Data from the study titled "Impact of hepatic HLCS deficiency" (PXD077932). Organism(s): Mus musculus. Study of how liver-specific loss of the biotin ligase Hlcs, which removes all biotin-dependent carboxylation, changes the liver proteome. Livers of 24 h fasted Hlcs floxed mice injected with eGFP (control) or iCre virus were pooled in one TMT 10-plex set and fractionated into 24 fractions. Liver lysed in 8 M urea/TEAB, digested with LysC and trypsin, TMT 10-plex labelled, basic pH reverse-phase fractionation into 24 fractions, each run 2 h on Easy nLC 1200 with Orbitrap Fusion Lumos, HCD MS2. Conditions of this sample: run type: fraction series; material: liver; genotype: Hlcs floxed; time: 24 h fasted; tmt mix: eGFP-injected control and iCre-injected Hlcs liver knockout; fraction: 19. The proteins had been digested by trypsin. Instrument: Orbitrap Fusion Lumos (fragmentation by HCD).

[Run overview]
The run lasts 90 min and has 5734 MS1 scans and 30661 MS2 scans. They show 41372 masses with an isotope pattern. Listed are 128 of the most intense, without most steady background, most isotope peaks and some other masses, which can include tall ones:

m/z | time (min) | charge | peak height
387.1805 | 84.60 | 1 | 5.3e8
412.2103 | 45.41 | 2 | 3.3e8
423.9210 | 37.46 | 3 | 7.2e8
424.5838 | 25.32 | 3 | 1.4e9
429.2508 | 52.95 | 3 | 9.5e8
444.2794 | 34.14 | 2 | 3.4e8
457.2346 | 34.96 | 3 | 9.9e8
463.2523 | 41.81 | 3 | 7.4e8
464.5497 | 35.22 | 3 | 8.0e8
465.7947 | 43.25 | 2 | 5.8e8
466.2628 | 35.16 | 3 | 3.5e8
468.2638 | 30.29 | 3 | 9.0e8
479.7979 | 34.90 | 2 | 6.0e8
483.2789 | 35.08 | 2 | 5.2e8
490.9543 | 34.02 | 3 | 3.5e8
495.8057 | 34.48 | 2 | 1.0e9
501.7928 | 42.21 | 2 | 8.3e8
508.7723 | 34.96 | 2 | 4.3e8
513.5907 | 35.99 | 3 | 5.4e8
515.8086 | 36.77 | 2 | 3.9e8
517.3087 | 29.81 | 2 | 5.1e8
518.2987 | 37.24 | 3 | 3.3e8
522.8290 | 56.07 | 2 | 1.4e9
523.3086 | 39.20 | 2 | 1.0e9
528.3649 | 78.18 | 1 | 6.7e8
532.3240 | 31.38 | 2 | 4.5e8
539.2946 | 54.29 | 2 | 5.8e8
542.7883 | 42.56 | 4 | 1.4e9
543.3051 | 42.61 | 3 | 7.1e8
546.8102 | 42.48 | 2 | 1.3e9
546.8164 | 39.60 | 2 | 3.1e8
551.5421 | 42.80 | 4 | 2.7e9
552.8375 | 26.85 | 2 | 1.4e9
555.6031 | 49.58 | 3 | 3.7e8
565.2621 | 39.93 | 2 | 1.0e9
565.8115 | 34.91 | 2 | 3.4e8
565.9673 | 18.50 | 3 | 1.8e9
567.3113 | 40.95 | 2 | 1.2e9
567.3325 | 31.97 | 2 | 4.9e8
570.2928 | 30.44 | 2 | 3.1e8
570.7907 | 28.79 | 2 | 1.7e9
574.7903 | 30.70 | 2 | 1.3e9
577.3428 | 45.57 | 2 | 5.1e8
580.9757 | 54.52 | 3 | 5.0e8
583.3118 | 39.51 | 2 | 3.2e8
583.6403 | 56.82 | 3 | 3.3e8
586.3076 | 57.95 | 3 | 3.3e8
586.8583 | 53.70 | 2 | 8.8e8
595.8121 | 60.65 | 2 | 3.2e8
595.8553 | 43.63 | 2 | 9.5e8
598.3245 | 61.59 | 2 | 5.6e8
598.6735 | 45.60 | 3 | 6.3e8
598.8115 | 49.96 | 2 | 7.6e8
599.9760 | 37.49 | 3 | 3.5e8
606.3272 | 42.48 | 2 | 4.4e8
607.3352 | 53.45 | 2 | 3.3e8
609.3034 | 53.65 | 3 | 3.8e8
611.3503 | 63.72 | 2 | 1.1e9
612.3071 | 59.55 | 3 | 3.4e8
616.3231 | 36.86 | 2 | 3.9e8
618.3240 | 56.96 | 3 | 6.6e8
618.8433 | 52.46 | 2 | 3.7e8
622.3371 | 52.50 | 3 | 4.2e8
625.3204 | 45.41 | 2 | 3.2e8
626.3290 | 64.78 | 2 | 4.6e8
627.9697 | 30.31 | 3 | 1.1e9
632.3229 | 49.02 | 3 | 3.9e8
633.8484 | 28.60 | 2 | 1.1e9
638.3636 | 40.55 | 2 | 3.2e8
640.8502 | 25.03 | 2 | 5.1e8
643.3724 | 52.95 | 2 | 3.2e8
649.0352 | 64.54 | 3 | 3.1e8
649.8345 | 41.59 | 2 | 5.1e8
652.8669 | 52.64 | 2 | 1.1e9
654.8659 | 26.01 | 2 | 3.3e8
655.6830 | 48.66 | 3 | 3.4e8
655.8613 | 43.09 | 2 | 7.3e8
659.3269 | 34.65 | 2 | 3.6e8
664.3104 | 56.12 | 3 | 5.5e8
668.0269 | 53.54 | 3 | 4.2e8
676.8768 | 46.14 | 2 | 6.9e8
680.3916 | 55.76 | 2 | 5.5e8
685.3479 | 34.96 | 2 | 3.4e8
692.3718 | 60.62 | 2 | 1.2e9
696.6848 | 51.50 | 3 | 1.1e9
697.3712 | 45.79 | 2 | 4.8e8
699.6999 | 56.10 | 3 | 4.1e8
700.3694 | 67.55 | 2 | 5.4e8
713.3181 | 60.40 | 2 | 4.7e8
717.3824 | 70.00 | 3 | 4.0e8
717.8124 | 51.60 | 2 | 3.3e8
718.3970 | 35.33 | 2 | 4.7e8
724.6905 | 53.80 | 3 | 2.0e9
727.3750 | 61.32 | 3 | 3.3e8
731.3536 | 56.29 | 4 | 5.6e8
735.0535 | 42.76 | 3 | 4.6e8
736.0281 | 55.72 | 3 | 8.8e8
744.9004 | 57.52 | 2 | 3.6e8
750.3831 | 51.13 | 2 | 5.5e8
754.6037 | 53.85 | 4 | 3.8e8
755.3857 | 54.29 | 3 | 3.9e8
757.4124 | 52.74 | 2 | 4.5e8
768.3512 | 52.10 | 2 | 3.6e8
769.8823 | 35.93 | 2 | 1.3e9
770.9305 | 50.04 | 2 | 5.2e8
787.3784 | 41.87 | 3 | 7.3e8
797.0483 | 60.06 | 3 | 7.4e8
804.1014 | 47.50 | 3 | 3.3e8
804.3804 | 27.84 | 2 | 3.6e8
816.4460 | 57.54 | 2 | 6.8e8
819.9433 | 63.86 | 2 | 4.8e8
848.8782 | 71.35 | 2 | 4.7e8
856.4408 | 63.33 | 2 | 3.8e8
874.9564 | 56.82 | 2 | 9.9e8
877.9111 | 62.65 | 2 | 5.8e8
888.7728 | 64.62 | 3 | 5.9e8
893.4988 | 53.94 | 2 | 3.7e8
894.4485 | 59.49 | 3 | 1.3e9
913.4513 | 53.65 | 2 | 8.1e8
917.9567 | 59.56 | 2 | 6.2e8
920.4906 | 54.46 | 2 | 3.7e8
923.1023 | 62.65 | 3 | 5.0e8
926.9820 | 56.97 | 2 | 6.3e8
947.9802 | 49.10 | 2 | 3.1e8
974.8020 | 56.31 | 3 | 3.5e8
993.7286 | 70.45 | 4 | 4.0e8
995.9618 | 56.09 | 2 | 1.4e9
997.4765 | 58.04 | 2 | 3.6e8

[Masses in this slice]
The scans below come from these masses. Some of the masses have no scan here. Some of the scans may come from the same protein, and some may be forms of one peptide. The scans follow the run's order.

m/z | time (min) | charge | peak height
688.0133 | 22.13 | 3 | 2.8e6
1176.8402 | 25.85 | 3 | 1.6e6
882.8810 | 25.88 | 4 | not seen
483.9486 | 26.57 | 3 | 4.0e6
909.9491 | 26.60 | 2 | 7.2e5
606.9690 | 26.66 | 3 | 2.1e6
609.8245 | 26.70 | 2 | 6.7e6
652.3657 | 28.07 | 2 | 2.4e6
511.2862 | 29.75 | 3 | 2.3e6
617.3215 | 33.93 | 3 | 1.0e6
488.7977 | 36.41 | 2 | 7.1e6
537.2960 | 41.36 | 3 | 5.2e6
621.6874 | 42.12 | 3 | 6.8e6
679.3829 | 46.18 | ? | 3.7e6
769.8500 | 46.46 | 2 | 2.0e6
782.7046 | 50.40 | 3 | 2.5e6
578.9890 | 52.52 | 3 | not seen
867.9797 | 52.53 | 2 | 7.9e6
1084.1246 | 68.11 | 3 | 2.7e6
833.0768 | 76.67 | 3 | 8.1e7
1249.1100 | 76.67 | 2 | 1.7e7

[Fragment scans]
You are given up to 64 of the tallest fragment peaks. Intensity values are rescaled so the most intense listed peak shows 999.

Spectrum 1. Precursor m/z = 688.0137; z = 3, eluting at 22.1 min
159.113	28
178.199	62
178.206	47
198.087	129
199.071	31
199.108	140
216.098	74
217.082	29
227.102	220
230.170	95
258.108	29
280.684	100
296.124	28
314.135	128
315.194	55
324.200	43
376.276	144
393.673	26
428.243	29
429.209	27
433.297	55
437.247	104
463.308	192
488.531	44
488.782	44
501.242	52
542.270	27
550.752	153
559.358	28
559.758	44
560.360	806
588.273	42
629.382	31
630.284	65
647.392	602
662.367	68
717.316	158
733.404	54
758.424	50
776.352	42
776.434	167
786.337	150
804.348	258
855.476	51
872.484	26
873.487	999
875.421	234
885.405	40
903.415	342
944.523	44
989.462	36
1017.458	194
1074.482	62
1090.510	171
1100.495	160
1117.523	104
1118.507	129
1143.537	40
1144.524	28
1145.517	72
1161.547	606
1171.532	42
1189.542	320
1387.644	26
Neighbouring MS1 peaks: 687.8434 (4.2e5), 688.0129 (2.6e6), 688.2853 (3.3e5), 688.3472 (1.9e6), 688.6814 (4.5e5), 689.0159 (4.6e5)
Marked peaks: [(376.276, "y(1)"), (463.308, "y(2)"), (560.360, "y(3)"), (280.684, "y(3)²⁺"), (647.392, "y(4)"), (324.200, "y(4)²⁺"), (776.434, "y(5)"), (873.487, "y(6)"), (437.247, "y(6)²⁺"), (944.523, "y(7)"), (501.242, "b(4)"), (588.273, "b(5)"), (717.316, "b(6)"), (804.348, "b(7)"), (903.415, "b(8)"), (1017.458, "b(9)"), (1118.507, "b(10)"), (559.758, "b(10)²⁺"), (1189.542, "b(11)"), (629.382, "y(4)-H2O"), (315.194, "y(4)-H2O²⁺"), (758.424, "y(5)-H2O"), (855.476, "y(6)-H2O"), (428.243, "y(6)-H2O²⁺"), (786.337, "b(7)-H2O"), (393.673, "b(7)-H2O²⁺"), (885.405, "b(8)-H2O"), (1100.495, "b(10)-H2O"), (550.752, "b(10)-H2O²⁺"), (1171.532, "b(11)-H2O"), (776.352, "a(7)"), (875.421, "a(8)"), (989.462, "a(9)"), (1090.510, "a(10)"), (1161.547, "a(11)"), (198.087, "int. QS-H2O"), (199.071, "int. SE-H2O"), (199.108, "int. PE-CO"), (216.098, "int. QS"), (217.082, "int. SE"), (227.102, "int. PE"), (258.108, "int. EQ"), (296.124, "int. PES-H2O"), (314.135, "int. PES"), (230.170, "intact tag")]
Candidate sequences:
- SREQSESVNTAPESPSK[TMT6plex]: 98%
Protein: BRCA1-associated protein (Brap, Q99MP8)

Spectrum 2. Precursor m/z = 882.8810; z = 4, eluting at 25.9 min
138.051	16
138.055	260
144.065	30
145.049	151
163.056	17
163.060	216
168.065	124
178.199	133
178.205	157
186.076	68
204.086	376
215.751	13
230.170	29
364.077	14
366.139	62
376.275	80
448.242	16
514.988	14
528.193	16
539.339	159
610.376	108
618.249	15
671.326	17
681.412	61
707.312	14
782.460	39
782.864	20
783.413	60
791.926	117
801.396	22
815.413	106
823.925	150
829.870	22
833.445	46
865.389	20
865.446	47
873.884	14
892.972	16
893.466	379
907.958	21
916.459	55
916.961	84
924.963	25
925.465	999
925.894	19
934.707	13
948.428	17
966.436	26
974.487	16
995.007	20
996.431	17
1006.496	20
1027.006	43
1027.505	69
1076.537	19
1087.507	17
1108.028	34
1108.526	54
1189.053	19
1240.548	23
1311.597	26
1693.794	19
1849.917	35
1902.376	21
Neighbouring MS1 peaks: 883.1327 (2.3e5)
Marked peaks: [(376.275, "y(1)"), (539.339, "y(2)"), (610.376, "y(3)"), (681.412, "y(4)"), (782.460, "y(5)"), (448.242, "b(2)"), (865.389, "b(6)"), (966.436, "b(7)"), (801.396, "b(6)-CH4SO"), (948.428, "b(7)-H2O"), (138.055, "oxonium HexNAc fragment"), (144.065, "oxonium HexNAc fragment"), (168.065, "oxonium HexNAc-2H2O"), (186.076, "oxonium HexNAc-H2O"), (204.086, "oxonium HexNAc"), (366.139, "oxonium HexHexNAc"), (528.193, "oxonium Hex2HexNAc"), (823.925, "Y0²⁺"), (925.465, "Y1²⁺"), (1027.006, "Y2²⁺"), (1108.028, "Y3²⁺"), (1189.053, "Y4²⁺"), (1849.917, "Y1"), (230.170, "intact tag"), (1027.505, "Y2²⁺+i"), (1108.526, "Y3²⁺+i")]
Candidate sequences:
- [TMT6plex]-AM[Oxidation]SSNETAAYK[TMT6plex] carrying about 1882 Da of N-glycan of unsettled composition: 90%
Protein: Dolichyl-diphosphooligosaccharide--protein glycosyltransferase subunit STT3B (Stt3b, Q3TDQ1)

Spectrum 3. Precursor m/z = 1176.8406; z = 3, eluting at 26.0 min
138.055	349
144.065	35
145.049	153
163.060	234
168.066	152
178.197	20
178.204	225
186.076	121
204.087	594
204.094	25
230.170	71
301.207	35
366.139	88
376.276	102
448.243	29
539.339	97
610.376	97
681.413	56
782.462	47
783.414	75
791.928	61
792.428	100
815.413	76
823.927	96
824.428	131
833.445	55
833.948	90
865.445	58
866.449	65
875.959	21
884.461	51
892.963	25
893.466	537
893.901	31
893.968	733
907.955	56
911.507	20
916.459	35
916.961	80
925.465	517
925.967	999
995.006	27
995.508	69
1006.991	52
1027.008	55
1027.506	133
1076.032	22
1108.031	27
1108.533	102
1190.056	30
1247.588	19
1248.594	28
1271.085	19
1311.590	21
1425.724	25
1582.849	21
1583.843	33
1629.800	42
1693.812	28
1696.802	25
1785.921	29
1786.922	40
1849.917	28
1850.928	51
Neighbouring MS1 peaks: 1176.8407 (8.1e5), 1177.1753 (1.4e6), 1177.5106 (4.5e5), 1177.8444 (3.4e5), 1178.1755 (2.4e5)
Marked peaks: [(376.276, "y(1)"), (539.339, "y(2)"), (610.376, "y(3)"), (681.413, "y(4)"), (782.462, "y(5)"), (911.507, "y(6)"), (301.207, "b(1)"), (448.243, "b(2)"), (138.055, "oxonium HexNAc fragment"), (144.065, "oxonium HexNAc fragment"), (168.066, "oxonium HexNAc-2H2O"), (186.076, "oxonium HexNAc-H2O"), (204.087, "oxonium HexNAc"), (366.139, "oxonium HexHexNAc"), (823.927, "Y0²⁺"), (925.465, "Y1²⁺"), (1027.008, "Y2²⁺"), (1108.031, "Y3²⁺"), (1849.917, "Y1"), (230.170, "intact tag"), (824.428, "Y0²⁺+i"), (925.967, "Y1²⁺+i"), (1027.506, "Y2²⁺+i"), (1850.928, "Y1+i")]
Candidate sequences:
- [TMT6plex]-AM[Oxidation]SSNETAAYK[TMT6plex] plus an N-glycan near 1882 Da; its composition is open: 90%
Protein: Dolichyl-diphosphooligosaccharide--protein glycosyltransferase subunit STT3B (Stt3b, Q3TDQ1)

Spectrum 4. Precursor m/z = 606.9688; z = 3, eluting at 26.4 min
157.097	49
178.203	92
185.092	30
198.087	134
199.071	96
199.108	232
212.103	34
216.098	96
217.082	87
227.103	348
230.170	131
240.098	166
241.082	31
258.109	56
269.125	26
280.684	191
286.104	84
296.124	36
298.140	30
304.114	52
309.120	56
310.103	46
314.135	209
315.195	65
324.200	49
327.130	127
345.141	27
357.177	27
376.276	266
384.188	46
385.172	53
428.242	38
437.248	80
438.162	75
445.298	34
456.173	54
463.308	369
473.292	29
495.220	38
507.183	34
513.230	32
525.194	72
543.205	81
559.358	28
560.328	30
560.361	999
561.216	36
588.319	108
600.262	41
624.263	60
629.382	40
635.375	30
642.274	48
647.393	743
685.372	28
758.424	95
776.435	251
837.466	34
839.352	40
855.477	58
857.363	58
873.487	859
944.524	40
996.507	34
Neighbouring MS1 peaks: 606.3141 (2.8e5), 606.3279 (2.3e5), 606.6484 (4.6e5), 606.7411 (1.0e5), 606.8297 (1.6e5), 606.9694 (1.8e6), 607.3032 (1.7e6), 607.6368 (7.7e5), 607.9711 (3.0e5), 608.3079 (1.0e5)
Compared with scan 1, the neutral mass is about 243.13 Da lighter. Recurring here: that scan's y(3), y(3)²⁺, y(4), y(4)²⁺, y(5), y(6), y(6)²⁺ and y(7). Moved by the same mass: scan 1's b(4) to 258.109 (b(2) here), b(5) to 345.141 (b(3) here), b(7) to 561.216 (b(5) here).
Marked peaks: [(376.276, "y(1)"), (463.308, "y(2)"), (560.361, "y(3)"), (280.684, "y(3)²⁺"), (647.393, "y(4)"), (324.200, "y(4)²⁺"), (776.435, "y(5)"), (873.487, "y(6)"), (437.248, "y(6)²⁺"), (944.524, "y(7)"), (258.109, "b(2)"), (345.141, "b(3)"), (561.216, "b(5)"), (445.298, "y(2)-H2O"), (629.382, "y(4)-H2O"), (315.195, "y(4)-H2O²⁺"), (758.424, "y(5)-H2O"), (855.477, "y(6)-H2O"), (428.242, "y(6)-H2O²⁺"), (240.098, "b(2)-H2O"), (241.082, "b(2)-NH3"), (327.130, "b(3)-H2O"), (456.173, "b(4)-H2O"), (543.205, "b(5)-H2O"), (642.274, "b(6)-H2O"), (857.363, "b(8)-H2O"), (157.097, "int. SP-CO"), (185.092, "int. SP"), (198.087, "int. QS-H2O"), (199.071, "int. SE-H2O"), (199.108, "int. PE-CO"), (216.098, "int. QS"), (217.082, "int. SE"), (227.103, "int. PE"), (286.104, "int. SES-H2O"), (296.124, "int. PES-H2O"), (298.140, "int. APE"), (304.114, "int. SES"), (314.135, "int. PES"), (384.188, "int. NTAP"), (385.172, "int. APES"), (230.170, "intact tag")]
Candidate sequences:
- EQSESVNTAPESPSK[TMT6plex]: 99%
Protein: BRCA1-associated protein (Brap, Q99MP8)

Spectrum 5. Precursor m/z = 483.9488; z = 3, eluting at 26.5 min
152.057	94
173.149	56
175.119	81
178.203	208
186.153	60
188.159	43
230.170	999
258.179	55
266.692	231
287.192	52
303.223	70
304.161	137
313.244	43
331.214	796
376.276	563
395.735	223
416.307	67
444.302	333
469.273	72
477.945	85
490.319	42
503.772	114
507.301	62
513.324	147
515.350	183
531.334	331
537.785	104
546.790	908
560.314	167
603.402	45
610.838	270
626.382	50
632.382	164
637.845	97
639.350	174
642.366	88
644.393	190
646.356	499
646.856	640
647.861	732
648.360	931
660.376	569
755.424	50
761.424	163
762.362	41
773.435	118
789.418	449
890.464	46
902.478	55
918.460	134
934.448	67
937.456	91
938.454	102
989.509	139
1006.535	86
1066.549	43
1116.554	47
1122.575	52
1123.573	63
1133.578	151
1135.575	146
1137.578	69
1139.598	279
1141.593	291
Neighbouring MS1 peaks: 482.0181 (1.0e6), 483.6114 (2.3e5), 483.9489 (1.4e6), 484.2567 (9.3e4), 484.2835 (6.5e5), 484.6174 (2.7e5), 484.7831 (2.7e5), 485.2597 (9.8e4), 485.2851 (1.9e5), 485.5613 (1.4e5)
Marked peaks: [(376.276, "y(1)"), (266.692, "y(2)²⁺"), (395.735, "y(4)²⁺"), (1006.535, "y(6)"), (503.772, "y(6)²⁺"), (560.314, "y(7)²⁺"), (331.214, "b(1)"), (444.302, "b(2)"), (531.334, "b(3)"), (660.376, "b(4)"), (789.418, "b(5)"), (918.460, "b(6)"), (537.785, "b(7)²⁺"), (515.350, "y(2)-NH3"), (258.179, "y(2)-NH3²⁺"), (644.393, "y(3)-NH3"), (773.435, "y(4)-NH3"), (902.478, "y(5)-NH3"), (989.509, "y(6)-NH3"), (513.324, "b(3)-H2O"), (642.366, "b(4)-H2O"), (303.223, "a(1)"), (416.307, "a(2)"), (632.382, "a(4)"), (761.424, "a(5)"), (890.464, "a(6)"), (477.945, "prec-H2O³⁺"), (230.170, "intact tag")]
Candidate sequences:
- [TMT6plex]-TISEEERK[TMT6plex]: 95%
Protein: Myosin light chain kinase, smooth muscle (Mylk, Q6PDN3) (or a close relative)

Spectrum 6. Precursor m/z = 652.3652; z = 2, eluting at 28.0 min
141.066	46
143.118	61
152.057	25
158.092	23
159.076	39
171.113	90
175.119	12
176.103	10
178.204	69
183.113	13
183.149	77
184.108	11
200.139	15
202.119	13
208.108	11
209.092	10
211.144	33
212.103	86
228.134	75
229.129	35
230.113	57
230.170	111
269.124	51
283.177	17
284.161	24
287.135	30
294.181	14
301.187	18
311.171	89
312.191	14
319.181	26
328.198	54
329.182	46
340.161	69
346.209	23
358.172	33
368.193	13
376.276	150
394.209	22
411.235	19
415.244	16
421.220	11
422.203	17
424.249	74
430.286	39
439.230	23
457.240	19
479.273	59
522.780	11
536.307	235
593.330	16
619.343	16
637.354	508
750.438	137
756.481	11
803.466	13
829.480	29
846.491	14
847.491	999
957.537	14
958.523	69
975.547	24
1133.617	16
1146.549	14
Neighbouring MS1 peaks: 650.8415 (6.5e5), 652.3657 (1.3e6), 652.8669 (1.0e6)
Marked peaks: [(376.276, "y(1)"), (536.307, "y(2)"), (637.354, "y(3)"), (750.438, "y(4)"), (847.491, "y(5)"), (424.249, "y(5)²⁺"), (975.547, "y(6)"), (1133.617, "y(8)"), (171.113, "b(2)"), (228.134, "b(3)"), (329.182, "b(4)"), (457.240, "b(5)"), (619.343, "y(3)-H2O"), (829.480, "y(5)-H2O"), (415.244, "y(5)-H2O²⁺"), (957.537, "y(6)-H2O"), (958.523, "y(6)-NH3"), (479.273, "y(6)-H2O²⁺"), (311.171, "b(4)-H2O"), (439.230, "b(5)-H2O"), (143.118, "a(2)"), (200.139, "a(3)"), (301.187, "a(4)"), (141.066, "int. GT-H2O"), (159.076, "int. GT"), (183.149, "int. PI-CO"), (202.119, "int. TQ-CO"), (211.144, "int. PI"), (212.103, "int. TQ-H2O"), (230.113, "int. TQ"), (269.124, "int. GTQ-H2O"), (287.135, "int. GTQ"), (294.181, "int. PIT-H2O"), (312.191, "int. PIT"), (358.172, "int. AGTQ"), (230.170, "intact tag")]
Candidate sequences:
- VAGTQPITC[Carbamidomethyl]K[TMT6plex]: 99%
Protein: Myosin light chain kinase, smooth muscle (Mylk, Q6PDN3)

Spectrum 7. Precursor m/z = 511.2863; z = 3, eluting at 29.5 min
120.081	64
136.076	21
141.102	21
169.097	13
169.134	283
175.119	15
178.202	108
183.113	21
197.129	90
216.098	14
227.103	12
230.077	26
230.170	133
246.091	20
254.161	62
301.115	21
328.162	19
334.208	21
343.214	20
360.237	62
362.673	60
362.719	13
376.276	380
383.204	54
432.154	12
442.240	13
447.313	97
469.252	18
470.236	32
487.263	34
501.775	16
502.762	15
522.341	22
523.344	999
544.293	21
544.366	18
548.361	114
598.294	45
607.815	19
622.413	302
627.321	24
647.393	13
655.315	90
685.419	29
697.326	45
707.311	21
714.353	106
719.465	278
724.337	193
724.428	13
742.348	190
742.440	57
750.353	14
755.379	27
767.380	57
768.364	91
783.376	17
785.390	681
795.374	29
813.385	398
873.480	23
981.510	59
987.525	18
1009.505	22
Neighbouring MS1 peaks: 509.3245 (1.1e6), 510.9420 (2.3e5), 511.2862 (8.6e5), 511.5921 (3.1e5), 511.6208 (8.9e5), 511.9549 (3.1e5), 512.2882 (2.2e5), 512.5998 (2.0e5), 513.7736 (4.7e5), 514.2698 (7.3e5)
Marked peaks: [(376.276, "y(1)"), (523.344, "y(2)"), (622.413, "y(3)"), (719.465, "y(4)"), (360.237, "y(4)²⁺"), (254.161, "b(2)"), (383.204, "b(3)"), (470.236, "b(4)"), (598.294, "b(5)"), (655.315, "b(6)"), (328.162, "b(6)²⁺"), (742.348, "b(7)"), (813.385, "b(8)"), (1009.505, "b(10)"), (724.337, "b(7)-H2O"), (362.673, "b(7)-H2O²⁺"), (795.374, "b(8)-H2O"), (442.240, "a(4)"), (627.321, "a(6)"), (714.353, "a(7)"), (785.390, "a(8)"), (981.510, "a(10)"), (141.102, "int. AP-CO"), (169.097, "int. AP"), (169.134, "int. PV-CO"), (197.129, "int. PV"), (216.098, "int. SQ"), (227.103, "int. PE"), (120.081, "imm F"), (230.170, "intact tag")]
Candidate sequences:
- RPESQGSAPVFK[TMT6plex]: 99%
Protein: Myosin light chain kinase, smooth muscle (Mylk, Q6PDN3)

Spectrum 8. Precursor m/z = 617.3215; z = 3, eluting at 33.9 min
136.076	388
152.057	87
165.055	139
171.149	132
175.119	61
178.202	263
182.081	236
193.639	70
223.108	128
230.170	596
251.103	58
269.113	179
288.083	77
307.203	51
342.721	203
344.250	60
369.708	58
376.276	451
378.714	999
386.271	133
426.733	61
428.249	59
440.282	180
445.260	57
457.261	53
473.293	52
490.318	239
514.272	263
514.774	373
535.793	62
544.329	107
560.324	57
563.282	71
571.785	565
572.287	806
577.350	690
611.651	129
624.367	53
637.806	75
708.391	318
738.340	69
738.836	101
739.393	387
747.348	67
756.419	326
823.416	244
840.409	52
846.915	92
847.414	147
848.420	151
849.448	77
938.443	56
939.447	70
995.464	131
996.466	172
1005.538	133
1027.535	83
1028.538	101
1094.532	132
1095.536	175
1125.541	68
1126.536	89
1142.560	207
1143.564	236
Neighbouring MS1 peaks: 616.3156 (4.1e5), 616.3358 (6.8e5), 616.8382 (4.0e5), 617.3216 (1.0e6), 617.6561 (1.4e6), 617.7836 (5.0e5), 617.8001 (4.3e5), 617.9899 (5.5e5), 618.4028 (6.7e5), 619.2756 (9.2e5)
Marked peaks: [(376.276, "y(1)"), (490.318, "y(2)"), (577.350, "y(3)"), (708.391, "y(4)"), (823.416, "y(5)"), (938.443, "y(6)"), (995.464, "y(7)"), (1094.532, "y(8)"), (386.271, "b(1)"), (193.639, "b(1)²⁺"), (756.419, "b(5)"), (378.714, "b(5)²⁺"), (428.249, "b(6)²⁺"), (1027.535, "b(8)"), (514.272, "b(8)²⁺"), (1142.560, "b(9)"), (571.785, "b(9)²⁺"), (473.293, "y(2)-NH3"), (560.324, "y(3)-NH3"), (440.282, "b(2)-NH3"), (624.367, "b(4)-NH3"), (739.393, "b(5)-NH3"), (369.708, "b(5)-H2O²⁺"), (1125.541, "b(9)-NH3"), (288.083, "int. GDD"), (230.170, "intact tag"), (1028.538, "b(8)+i"), (1095.536, "y(8)+i"), (1126.536, "b(9)-NH3+i"), (1143.564, "b(9)+i")]
Candidate sequences:
- [TMT6plex]-RAPSDVGDDMSNK[TMT6plex]: 99%
Protein: Syndecan-4 (Sdc4, O35988)

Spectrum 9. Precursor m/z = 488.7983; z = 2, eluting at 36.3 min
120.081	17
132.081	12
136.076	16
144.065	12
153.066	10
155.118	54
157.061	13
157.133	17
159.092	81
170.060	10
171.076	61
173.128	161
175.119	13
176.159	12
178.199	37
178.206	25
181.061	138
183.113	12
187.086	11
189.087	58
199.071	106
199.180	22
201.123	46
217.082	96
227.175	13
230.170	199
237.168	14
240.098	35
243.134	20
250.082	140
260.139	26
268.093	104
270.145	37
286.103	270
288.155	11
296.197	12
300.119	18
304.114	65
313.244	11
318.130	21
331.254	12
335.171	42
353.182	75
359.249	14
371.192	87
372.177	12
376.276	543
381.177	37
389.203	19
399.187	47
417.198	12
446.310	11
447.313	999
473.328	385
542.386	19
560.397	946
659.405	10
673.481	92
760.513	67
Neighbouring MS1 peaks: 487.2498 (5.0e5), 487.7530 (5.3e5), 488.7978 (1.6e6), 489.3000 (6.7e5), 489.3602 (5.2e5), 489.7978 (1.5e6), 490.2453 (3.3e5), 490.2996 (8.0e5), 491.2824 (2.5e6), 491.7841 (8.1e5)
Marked peaks: [(376.276, "y(1)"), (447.313, "y(2)"), (560.397, "y(3)"), (673.481, "y(4)"), (760.513, "y(5)"), (217.082, "b(2)"), (304.114, "b(3)"), (417.198, "b(4)"), (359.249, "y(1)-NH3"), (542.386, "y(3)-H2O"), (199.071, "b(2)-H2O"), (286.103, "b(3)-H2O"), (399.187, "b(4)-H2O"), (189.087, "a(2)"), (389.203, "a(4)"), (173.128, "int. SI-CO"), (183.113, "int. SI-H2O"), (199.180, "int. IL-CO"), (201.123, "int. SI"), (227.175, "int. IL"), (270.145, "int. SSI-H2O"), (288.155, "int. SSI"), (230.170, "intact tag")]
Candidate sequences:
- ESSILAK[TMT6plex]: 98%
Protein: AP-2 complex subunit alpha-2 (Ap2a2, P17427) (or a close relative)

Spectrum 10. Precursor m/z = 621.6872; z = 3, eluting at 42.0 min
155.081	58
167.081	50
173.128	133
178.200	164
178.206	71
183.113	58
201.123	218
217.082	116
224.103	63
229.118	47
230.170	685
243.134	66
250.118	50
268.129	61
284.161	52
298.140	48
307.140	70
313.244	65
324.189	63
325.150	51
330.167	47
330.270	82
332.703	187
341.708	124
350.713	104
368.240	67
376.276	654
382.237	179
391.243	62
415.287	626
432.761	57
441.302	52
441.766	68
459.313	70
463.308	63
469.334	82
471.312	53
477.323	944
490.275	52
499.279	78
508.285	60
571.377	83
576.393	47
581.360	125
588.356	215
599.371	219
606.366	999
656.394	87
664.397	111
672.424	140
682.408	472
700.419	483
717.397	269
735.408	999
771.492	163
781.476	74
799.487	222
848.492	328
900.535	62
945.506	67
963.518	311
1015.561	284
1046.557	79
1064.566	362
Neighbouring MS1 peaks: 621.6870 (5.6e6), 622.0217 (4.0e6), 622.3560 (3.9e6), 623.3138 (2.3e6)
Marked peaks: [(376.276, "y(1)"), (477.323, "y(2)"), (606.366, "y(3)"), (735.408, "y(4)"), (848.492, "y(5)"), (963.518, "y(6)"), (1064.566, "y(7)"), (415.287, "b(2)"), (599.371, "b(4)"), (700.419, "b(5)"), (350.713, "b(5)²⁺"), (799.487, "b(6)"), (900.535, "b(7)"), (1015.561, "b(8)"), (508.285, "b(8)²⁺"), (459.313, "y(2)-H2O"), (588.356, "y(3)-H2O"), (717.397, "y(4)-H2O"), (945.506, "y(6)-H2O"), (1046.557, "y(7)-H2O"), (581.360, "b(4)-H2O"), (682.408, "b(5)-H2O"), (341.708, "b(5)-H2O²⁺"), (781.476, "b(6)-H2O"), (391.243, "b(6)-H2O²⁺"), (441.766, "b(7)-H2O²⁺"), (499.279, "b(8)-H2O²⁺"), (330.270, "a(1)"), (571.377, "a(4)"), (672.424, "a(5)"), (771.492, "a(6)"), (155.081, "int. GP"), (173.128, "int. TV-CO"), (183.113, "int. TV-H2O"), (201.123, "int. TV"), (217.082, "int. TD"), (229.118, "int. DL"), (243.134, "int. LE"), (330.167, "int. TDL"), (230.170, "intact tag")]
Candidate sequences:
- K[TMT6plex]GPSTVTDLEETK[TMT6plex]: 95%
Protein: AP-2 complex subunit alpha-2 (Ap2a2, P17427)

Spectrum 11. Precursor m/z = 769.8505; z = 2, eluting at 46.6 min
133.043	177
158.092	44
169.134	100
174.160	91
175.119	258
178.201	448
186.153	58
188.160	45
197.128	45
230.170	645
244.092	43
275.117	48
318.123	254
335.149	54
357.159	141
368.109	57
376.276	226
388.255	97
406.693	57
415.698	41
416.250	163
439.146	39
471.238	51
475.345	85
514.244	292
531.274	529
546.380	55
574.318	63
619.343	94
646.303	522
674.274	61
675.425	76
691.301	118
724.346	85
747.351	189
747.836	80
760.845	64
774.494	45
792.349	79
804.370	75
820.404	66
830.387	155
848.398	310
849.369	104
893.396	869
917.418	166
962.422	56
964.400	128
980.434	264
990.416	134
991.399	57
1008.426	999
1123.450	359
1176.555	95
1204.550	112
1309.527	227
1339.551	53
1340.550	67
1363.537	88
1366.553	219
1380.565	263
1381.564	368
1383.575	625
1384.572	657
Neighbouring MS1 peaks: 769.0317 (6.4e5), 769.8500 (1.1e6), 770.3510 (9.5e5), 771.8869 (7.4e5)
Marked peaks: [(175.119, "y(1)"), (335.149, "y(2)"), (691.301, "y(5)"), (792.349, "y(6)"), (893.396, "y(7)"), (1123.450, "y(9)"), (416.250, "b(1)"), (531.274, "b(2)"), (646.303, "b(3)"), (747.351, "b(4)"), (848.398, "b(5)"), (1008.426, "b(6)"), (1204.550, "b(8)"), (158.092, "y(1)-NH3"), (318.123, "y(2)-NH3"), (514.244, "y(4)-NH3"), (674.274, "y(5)-NH3"), (991.399, "y(8)-NH3"), (830.387, "b(5)-H2O"), (990.416, "b(6)-H2O"), (388.255, "a(1)"), (820.404, "a(5)"), (980.434, "a(6)"), (1176.555, "a(8)"), (760.845, "prec-H2O²⁺"), (169.134, "int. PV-CO"), (197.128, "int. PV"), (357.159, "int. C[Carbamidomethyl]PV"), (133.043, "imm C(cam)"), (230.170, "intact tag")]
Candidate sequences:
- [TMT6plex]-WDDTTC[Carbamidomethyl]PVC[Carbamidomethyl]R: 99%
Protein: BRCA1-associated protein (Brap, Q99MP8)

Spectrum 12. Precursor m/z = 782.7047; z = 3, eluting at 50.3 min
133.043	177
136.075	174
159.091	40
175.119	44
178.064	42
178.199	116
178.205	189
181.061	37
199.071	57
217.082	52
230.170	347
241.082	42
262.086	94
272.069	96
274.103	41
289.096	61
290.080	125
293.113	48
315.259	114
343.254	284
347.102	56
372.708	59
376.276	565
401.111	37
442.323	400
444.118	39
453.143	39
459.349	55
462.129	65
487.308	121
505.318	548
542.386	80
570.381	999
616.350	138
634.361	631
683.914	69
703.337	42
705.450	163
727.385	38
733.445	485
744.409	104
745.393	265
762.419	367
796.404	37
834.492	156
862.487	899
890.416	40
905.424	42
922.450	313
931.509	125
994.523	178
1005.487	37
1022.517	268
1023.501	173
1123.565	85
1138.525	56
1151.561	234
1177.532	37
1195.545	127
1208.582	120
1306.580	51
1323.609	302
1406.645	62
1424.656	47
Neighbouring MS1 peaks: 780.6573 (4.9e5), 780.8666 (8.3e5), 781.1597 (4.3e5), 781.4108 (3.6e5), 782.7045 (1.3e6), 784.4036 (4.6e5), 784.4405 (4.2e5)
Marked peaks: [(376.276, "y(1)"), (505.318, "y(2)"), (634.361, "y(3)"), (762.419, "y(4)"), (922.450, "y(5)"), (1023.501, "y(6)"), (1138.525, "y(7)"), (1195.545, "y(8)"), (343.254, "b(1)"), (442.323, "b(2)"), (570.381, "b(3)"), (733.445, "b(4)"), (862.487, "b(5)"), (1022.517, "b(6)"), (1151.561, "b(7)"), (1208.582, "b(8)"), (1323.609, "b(9)"), (1424.656, "b(10)"), (487.308, "y(2)-H2O"), (616.350, "y(3)-H2O"), (744.409, "y(4)-H2O"), (745.393, "y(4)-NH3"), (372.708, "y(4)-H2O²⁺"), (905.424, "y(5)-NH3"), (1177.532, "y(8)-H2O"), (1005.487, "b(6)-NH3"), (1306.580, "b(9)-NH3"), (1406.645, "b(10)-H2O"), (315.259, "a(1)"), (542.386, "a(3)"), (705.450, "a(4)"), (834.492, "a(5)"), (994.523, "a(6)"), (1123.565, "a(7)"), (199.071, "int. DT-H2O"), (217.082, "int. DT"), (262.086, "int. TC[Carbamidomethyl]"), (272.069, "int. EC[Carbamidomethyl]-H2O"), (274.103, "int. GDT"), (289.096, "int. C[Carbamidomethyl]Q"), (290.080, "int. EC[Carbamidomethyl]"), (293.113, "int. YE"), (347.102, "int. C[Carbamidomethyl]EG"), (453.143, "int. YEC[Carbamidomethyl]"), (462.129, "int. C[Carbamidomethyl]EGD"), (133.043, "imm C(cam)"), (136.075, "imm Y"), (230.170, "intact tag")]
Candidate sequences:
- [TMT6plex]-IVQYEC[Carbamidomethyl]EGDTC[Carbamidomethyl]QEEK[TMT6plex]: 99%
Protein: BRCA1-associated protein (Brap, Q99MP8)

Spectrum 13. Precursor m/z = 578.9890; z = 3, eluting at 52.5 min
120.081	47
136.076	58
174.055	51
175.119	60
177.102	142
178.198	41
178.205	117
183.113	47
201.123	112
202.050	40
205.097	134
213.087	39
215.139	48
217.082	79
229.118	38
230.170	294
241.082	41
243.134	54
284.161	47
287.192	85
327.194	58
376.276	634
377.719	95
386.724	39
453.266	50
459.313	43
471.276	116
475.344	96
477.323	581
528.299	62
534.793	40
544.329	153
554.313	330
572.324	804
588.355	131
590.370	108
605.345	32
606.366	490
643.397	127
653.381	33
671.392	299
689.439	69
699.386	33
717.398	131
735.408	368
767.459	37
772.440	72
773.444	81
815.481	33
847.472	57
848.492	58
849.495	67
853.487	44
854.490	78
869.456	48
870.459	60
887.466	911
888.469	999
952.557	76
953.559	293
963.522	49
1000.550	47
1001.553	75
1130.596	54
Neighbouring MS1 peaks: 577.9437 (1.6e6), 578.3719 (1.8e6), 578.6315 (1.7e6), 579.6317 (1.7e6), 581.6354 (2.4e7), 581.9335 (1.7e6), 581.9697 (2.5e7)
Compared with scan 10, the neutral mass is about 128.09 Da lighter. Recurring here: scan 10's y(1), y(2), y(3), y(4), y(5) and y(6). Shifted by that mass: scan 10's b(2) to 287.192 (b(1) here), b(4) to 471.276 (b(3) here), b(5) to 572.324 (b(4) here), b(6) to 671.392 (b(5) here), b(7) to 772.440 (b(6) here).
Marked peaks: [(376.276, "y(1)"), (477.323, "y(2)"), (606.366, "y(3)"), (735.408, "y(4)"), (848.492, "y(5)"), (963.522, "y(6)"), (287.192, "b(1)"), (471.276, "b(3)"), (572.324, "b(4)"), (671.392, "b(5)"), (772.440, "b(6)"), (887.466, "b(7)"), (1000.550, "b(8)"), (459.313, "y(2)-H2O"), (588.355, "y(3)-H2O"), (717.398, "y(4)-H2O"), (453.266, "b(3)-H2O"), (554.313, "b(4)-H2O"), (653.381, "b(5)-H2O"), (869.456, "b(7)-H2O"), (544.329, "a(4)"), (643.397, "a(5)"), (183.113, "int. TV-H2O"), (201.123, "int. TV"), (215.139, "int. LE-CO"), (217.082, "int. TD"), (229.118, "int. DL"), (243.134, "int. LE"), (230.170, "intact tag"), (888.469, "b(7)+i")]
Candidate sequences:
- [TMT6plex]-GPSTVTDLEETK[TMT6plex]: 99%
Protein: AP-2 complex subunit alpha-2 (Ap2a2, P17427)

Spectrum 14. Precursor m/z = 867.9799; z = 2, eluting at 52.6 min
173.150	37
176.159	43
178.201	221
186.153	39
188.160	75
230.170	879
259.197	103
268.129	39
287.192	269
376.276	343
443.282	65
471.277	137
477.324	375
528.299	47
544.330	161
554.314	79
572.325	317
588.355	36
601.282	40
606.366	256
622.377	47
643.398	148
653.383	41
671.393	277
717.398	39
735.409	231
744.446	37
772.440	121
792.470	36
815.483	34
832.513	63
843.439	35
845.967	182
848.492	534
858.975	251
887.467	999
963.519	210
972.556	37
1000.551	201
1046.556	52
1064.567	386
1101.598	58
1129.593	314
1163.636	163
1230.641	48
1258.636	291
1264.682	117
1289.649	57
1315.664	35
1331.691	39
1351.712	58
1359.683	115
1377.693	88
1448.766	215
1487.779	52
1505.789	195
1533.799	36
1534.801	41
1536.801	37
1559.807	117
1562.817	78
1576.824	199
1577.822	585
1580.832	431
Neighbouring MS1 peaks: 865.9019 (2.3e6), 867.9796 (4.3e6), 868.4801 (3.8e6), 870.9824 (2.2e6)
The same neutral mass as scan 13, at another charge and at about the same time. Shared peaks include scan 13's b(7), b(8), y(1), y(2), y(3), y(4), y(5) and y(6).
Marked peaks: [(376.276, "y(1)"), (477.324, "y(2)"), (606.366, "y(3)"), (735.409, "y(4)"), (848.492, "y(5)"), (963.519, "y(6)"), (1064.567, "y(7)"), (1163.636, "y(8)"), (1264.682, "y(9)"), (1351.712, "y(10)"), (1448.766, "y(11)"), (287.192, "b(1)"), (471.277, "b(3)"), (572.325, "b(4)"), (671.393, "b(5)"), (772.440, "b(6)"), (887.467, "b(7)"), (1000.551, "b(8)"), (1129.593, "b(9)"), (1258.636, "b(10)"), (1359.683, "b(11)"), (588.355, "y(3)-H2O"), (717.398, "y(4)-H2O"), (1046.556, "y(7)-H2O"), (554.314, "b(4)-H2O"), (653.383, "b(5)-H2O"), (259.197, "a(1)"), (443.282, "a(3)"), (544.330, "a(4)"), (643.398, "a(5)"), (744.446, "a(6)"), (972.556, "a(8)"), (1101.598, "a(9)"), (1230.641, "a(10)"), (1331.691, "a(11)"), (858.975, "prec-H2O²⁺"), (601.282, "int. PSTVTD"), (230.170, "intact tag")]
Candidate sequences:
- [TMT6plex]-GPSTVTDLEETK[TMT6plex]: 99%
Protein: AP-2 complex subunit alpha-2 (Ap2a2, P17427)

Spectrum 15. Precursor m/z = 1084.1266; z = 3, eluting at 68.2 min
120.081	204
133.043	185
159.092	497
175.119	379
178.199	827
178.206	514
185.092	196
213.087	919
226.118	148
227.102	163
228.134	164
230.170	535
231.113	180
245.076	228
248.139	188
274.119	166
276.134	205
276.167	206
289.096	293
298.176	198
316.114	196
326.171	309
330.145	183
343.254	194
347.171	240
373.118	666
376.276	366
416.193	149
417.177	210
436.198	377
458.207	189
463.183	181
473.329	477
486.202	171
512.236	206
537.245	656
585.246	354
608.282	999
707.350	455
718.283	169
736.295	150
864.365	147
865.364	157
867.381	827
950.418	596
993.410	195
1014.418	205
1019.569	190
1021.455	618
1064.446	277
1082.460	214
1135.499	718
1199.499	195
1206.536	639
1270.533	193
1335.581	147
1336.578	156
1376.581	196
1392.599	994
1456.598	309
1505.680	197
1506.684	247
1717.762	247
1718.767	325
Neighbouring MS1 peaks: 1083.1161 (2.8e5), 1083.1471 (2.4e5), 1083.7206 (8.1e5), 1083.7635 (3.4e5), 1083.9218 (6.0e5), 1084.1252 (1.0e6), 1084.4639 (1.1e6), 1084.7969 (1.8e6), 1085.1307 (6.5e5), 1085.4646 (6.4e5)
Marked peaks: [(175.119, "y(1)"), (276.167, "y(2)"), (436.198, "y(3)"), (537.245, "y(4)"), (608.282, "y(5)"), (707.350, "y(6)"), (867.381, "y(7)"), (1014.418, "y(8)"), (1199.499, "y(10)"), (1270.533, "y(11)"), (1456.598, "y(13)"), (276.134, "b(2)"), (347.171, "b(3)"), (1082.460, "b(9)"), (950.418, "y(8)-CH4SO"), (1021.455, "y(9)-CH4SO"), (1135.499, "y(10)-CH4SO"), (1206.536, "y(11)-CH4SO"), (1335.581, "y(12)-CH4SO"), (1392.599, "y(13)-CH4SO"), (1505.680, "y(14)-CH4SO"), (1717.762, "y(16)-CH4SO"), (330.145, "b(3)-NH3"), (416.193, "b(4)-H2O"), (417.177, "b(4)-NH3"), (864.365, "b(7)-H2O"), (993.410, "b(8)-H2O"), (1064.446, "b(9)-H2O"), (248.139, "a(2)"), (316.114, "int. DEA"), (326.171, "int. PDI"), (373.118, "int. C[Carbamidomethyl]PD"), (463.183, "int. FDEA"), (486.202, "int. C[Carbamidomethyl]PDI"), (512.236, "int. PDIGE"), (120.081, "imm F"), (133.043, "imm C(cam)"), (159.092, "imm W"), (865.364, "b(7)-H2O+i"), (1336.578, "y(12)-CH4SO+i"), (1506.684, "y(14)-CH4SO+i"), (1718.767, "y(16)-CH4SO+i")]
Candidate sequences:
- QFASWFDEAVQC[Carbamidomethyl]PDIGEANAM[Oxidation]C[Carbamidomethyl]VATC[Carbamidomethyl]TR: 99%
Protein: Pyridoxine-5'-phosphate oxidase (Pnpo, Q91XF0)

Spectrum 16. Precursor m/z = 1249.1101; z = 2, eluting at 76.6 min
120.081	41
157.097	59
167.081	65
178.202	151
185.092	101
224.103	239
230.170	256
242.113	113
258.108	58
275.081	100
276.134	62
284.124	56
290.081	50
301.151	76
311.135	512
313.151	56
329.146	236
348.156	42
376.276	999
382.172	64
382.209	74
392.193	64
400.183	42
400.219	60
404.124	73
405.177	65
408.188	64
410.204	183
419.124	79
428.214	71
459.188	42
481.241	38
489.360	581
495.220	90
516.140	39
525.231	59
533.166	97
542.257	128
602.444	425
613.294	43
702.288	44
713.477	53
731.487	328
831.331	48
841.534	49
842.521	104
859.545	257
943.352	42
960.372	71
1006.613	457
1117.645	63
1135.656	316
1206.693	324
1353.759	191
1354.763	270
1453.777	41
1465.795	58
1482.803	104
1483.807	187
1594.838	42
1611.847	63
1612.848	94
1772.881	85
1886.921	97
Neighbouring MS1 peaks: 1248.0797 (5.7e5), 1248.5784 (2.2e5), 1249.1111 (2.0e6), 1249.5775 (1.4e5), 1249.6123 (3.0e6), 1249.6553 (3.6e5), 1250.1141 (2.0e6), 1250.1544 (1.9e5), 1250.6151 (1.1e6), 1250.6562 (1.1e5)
Marked peaks: [(376.276, "y(1)"), (489.360, "y(2)"), (602.444, "y(3)"), (731.487, "y(4)"), (859.545, "y(5)"), (1006.613, "y(6)"), (1135.656, "y(7)"), (1206.693, "y(8)"), (1353.759, "y(9)"), (1482.803, "y(10)"), (1611.847, "y(11)"), (185.092, "b(2)"), (713.477, "y(4)-H2O"), (841.534, "y(5)-H2O"), (842.521, "y(5)-NH3"), (1117.645, "y(7)-H2O"), (167.081, "b(2)-H2O"), (408.188, "b(5)-H2O"), (495.220, "b(6)-H2O"), (157.097, "a(2)"), (224.103, "int. PSG-H2O"), (242.113, "int. PSG"), (258.108, "int. QE"), (275.081, "int. NC[Carbamidomethyl]"), (276.134, "int. FQ"), (290.081, "int. C[Carbamidomethyl]E"), (301.151, "int. SVN"), (313.151, "int. APSG"), (329.146, "int. PSGS"), (348.156, "int. EFA"), (404.124, "int. NC[Carbamidomethyl]E"), (405.177, "int. EFQ"), (419.124, "int. C[Carbamidomethyl]EE"), (428.214, "int. PSGSV"), (533.166, "int. NC[Carbamidomethyl]EE"), (542.257, "int. PSGSVN"), (120.081, "imm F"), (230.170, "intact tag"), (1354.763, "y(9)+i"), (1483.807, "y(10)+i"), (1612.848, "y(11)+i")]
Candidate sequences:
- [Acetyl]-AAPSGSVNC[Carbamidomethyl]EEFAEFQELLK[TMT6plex]: 99%
Protein: Protein MIX23 (Mix23, Q8R3Q6)

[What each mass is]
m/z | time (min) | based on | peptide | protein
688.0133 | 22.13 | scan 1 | SREQSESVNTAPESPSK[TMT6plex] | Brap
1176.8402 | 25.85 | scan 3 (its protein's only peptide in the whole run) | [TMT6plex]-AM[Oxidation]SSNETAAYK[TMT6plex], glycosylated (about 1882 Da of glycan, composition uncertain) | Stt3b (rests on one peptide)
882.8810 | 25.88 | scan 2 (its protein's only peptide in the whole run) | [TMT6plex]-AM[Oxidation]SSNETAAYK[TMT6plex] with an N-glycan of about 1882 Da, composition not settled | Stt3b (rests on one peptide)
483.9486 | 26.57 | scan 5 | [TMT6plex]-TISEEERK[TMT6plex] | Mylk (or a close relative)
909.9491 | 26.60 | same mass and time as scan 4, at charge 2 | EQSESVNTAPESPSK[TMT6plex] | Brap
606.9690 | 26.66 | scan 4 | EQSESVNTAPESPSK[TMT6plex] | Brap
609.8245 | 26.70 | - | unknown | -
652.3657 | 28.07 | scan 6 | VAGTQPITC[Carbamidomethyl]K[TMT6plex] | Mylk
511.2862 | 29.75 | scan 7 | RPESQGSAPVFK[TMT6plex] | Mylk
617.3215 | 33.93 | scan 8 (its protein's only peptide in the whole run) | [TMT6plex]-RAPSDVGDDMSNK[TMT6plex] | Sdc4 (rests on one peptide)
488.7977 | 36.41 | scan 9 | ESSILAK[TMT6plex] | Ap2a2 (or a close relative)
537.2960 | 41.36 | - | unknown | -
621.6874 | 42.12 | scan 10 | K[TMT6plex]GPSTVTDLEETK[TMT6plex] | Ap2a2
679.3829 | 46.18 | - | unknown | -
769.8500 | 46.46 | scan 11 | [TMT6plex]-WDDTTC[Carbamidomethyl]PVC[Carbamidomethyl]R | Brap
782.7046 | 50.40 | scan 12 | [TMT6plex]-IVQYEC[Carbamidomethyl]EGDTC[Carbamidomethyl]QEEK[TMT6plex] | Brap
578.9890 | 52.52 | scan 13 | [TMT6plex]-GPSTVTDLEETK[TMT6plex] | Ap2a2
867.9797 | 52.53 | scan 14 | [TMT6plex]-GPSTVTDLEETK[TMT6plex] | Ap2a2
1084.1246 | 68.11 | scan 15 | QFASWFDEAVQC[Carbamidomethyl]PDIGEANAM[Oxidation]C[Carbamidomethyl]VATC[Carbamidomethyl]TR | Pnpo
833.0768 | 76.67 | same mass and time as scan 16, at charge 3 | [Acetyl]-AAPSGSVNC[Carbamidomethyl]EEFAEFQELLK[TMT6plex] | Mix23
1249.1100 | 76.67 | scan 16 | [Acetyl]-AAPSGSVNC[Carbamidomethyl]EEFAEFQELLK[TMT6plex] | Mix23

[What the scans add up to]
- Scans 1, 4, 11 and 12: 4 peptides of BRCA1-associated protein (Brap, Q99MP8). These scans cover residues 103-119, 294-303 and 385-399 of its 591 residues.
- Scans 5, 6 and 7: 3 peptides of Myosin light chain kinase, smooth muscle (Mylk, Q6PDN3). These scans cover residues 925-932, 1112-1123 and 1283-1292 of its 1941 residues. 1 of the peptides could also come from a close relative.
- Scans 9, 10, 13 and 14: 3 peptides of AP-2 complex subunit alpha-2 (Ap2a2, P17427). These scans cover residues 608-614 and 619-631 of its 938 residues. 1 of the peptides could also come from a close relative.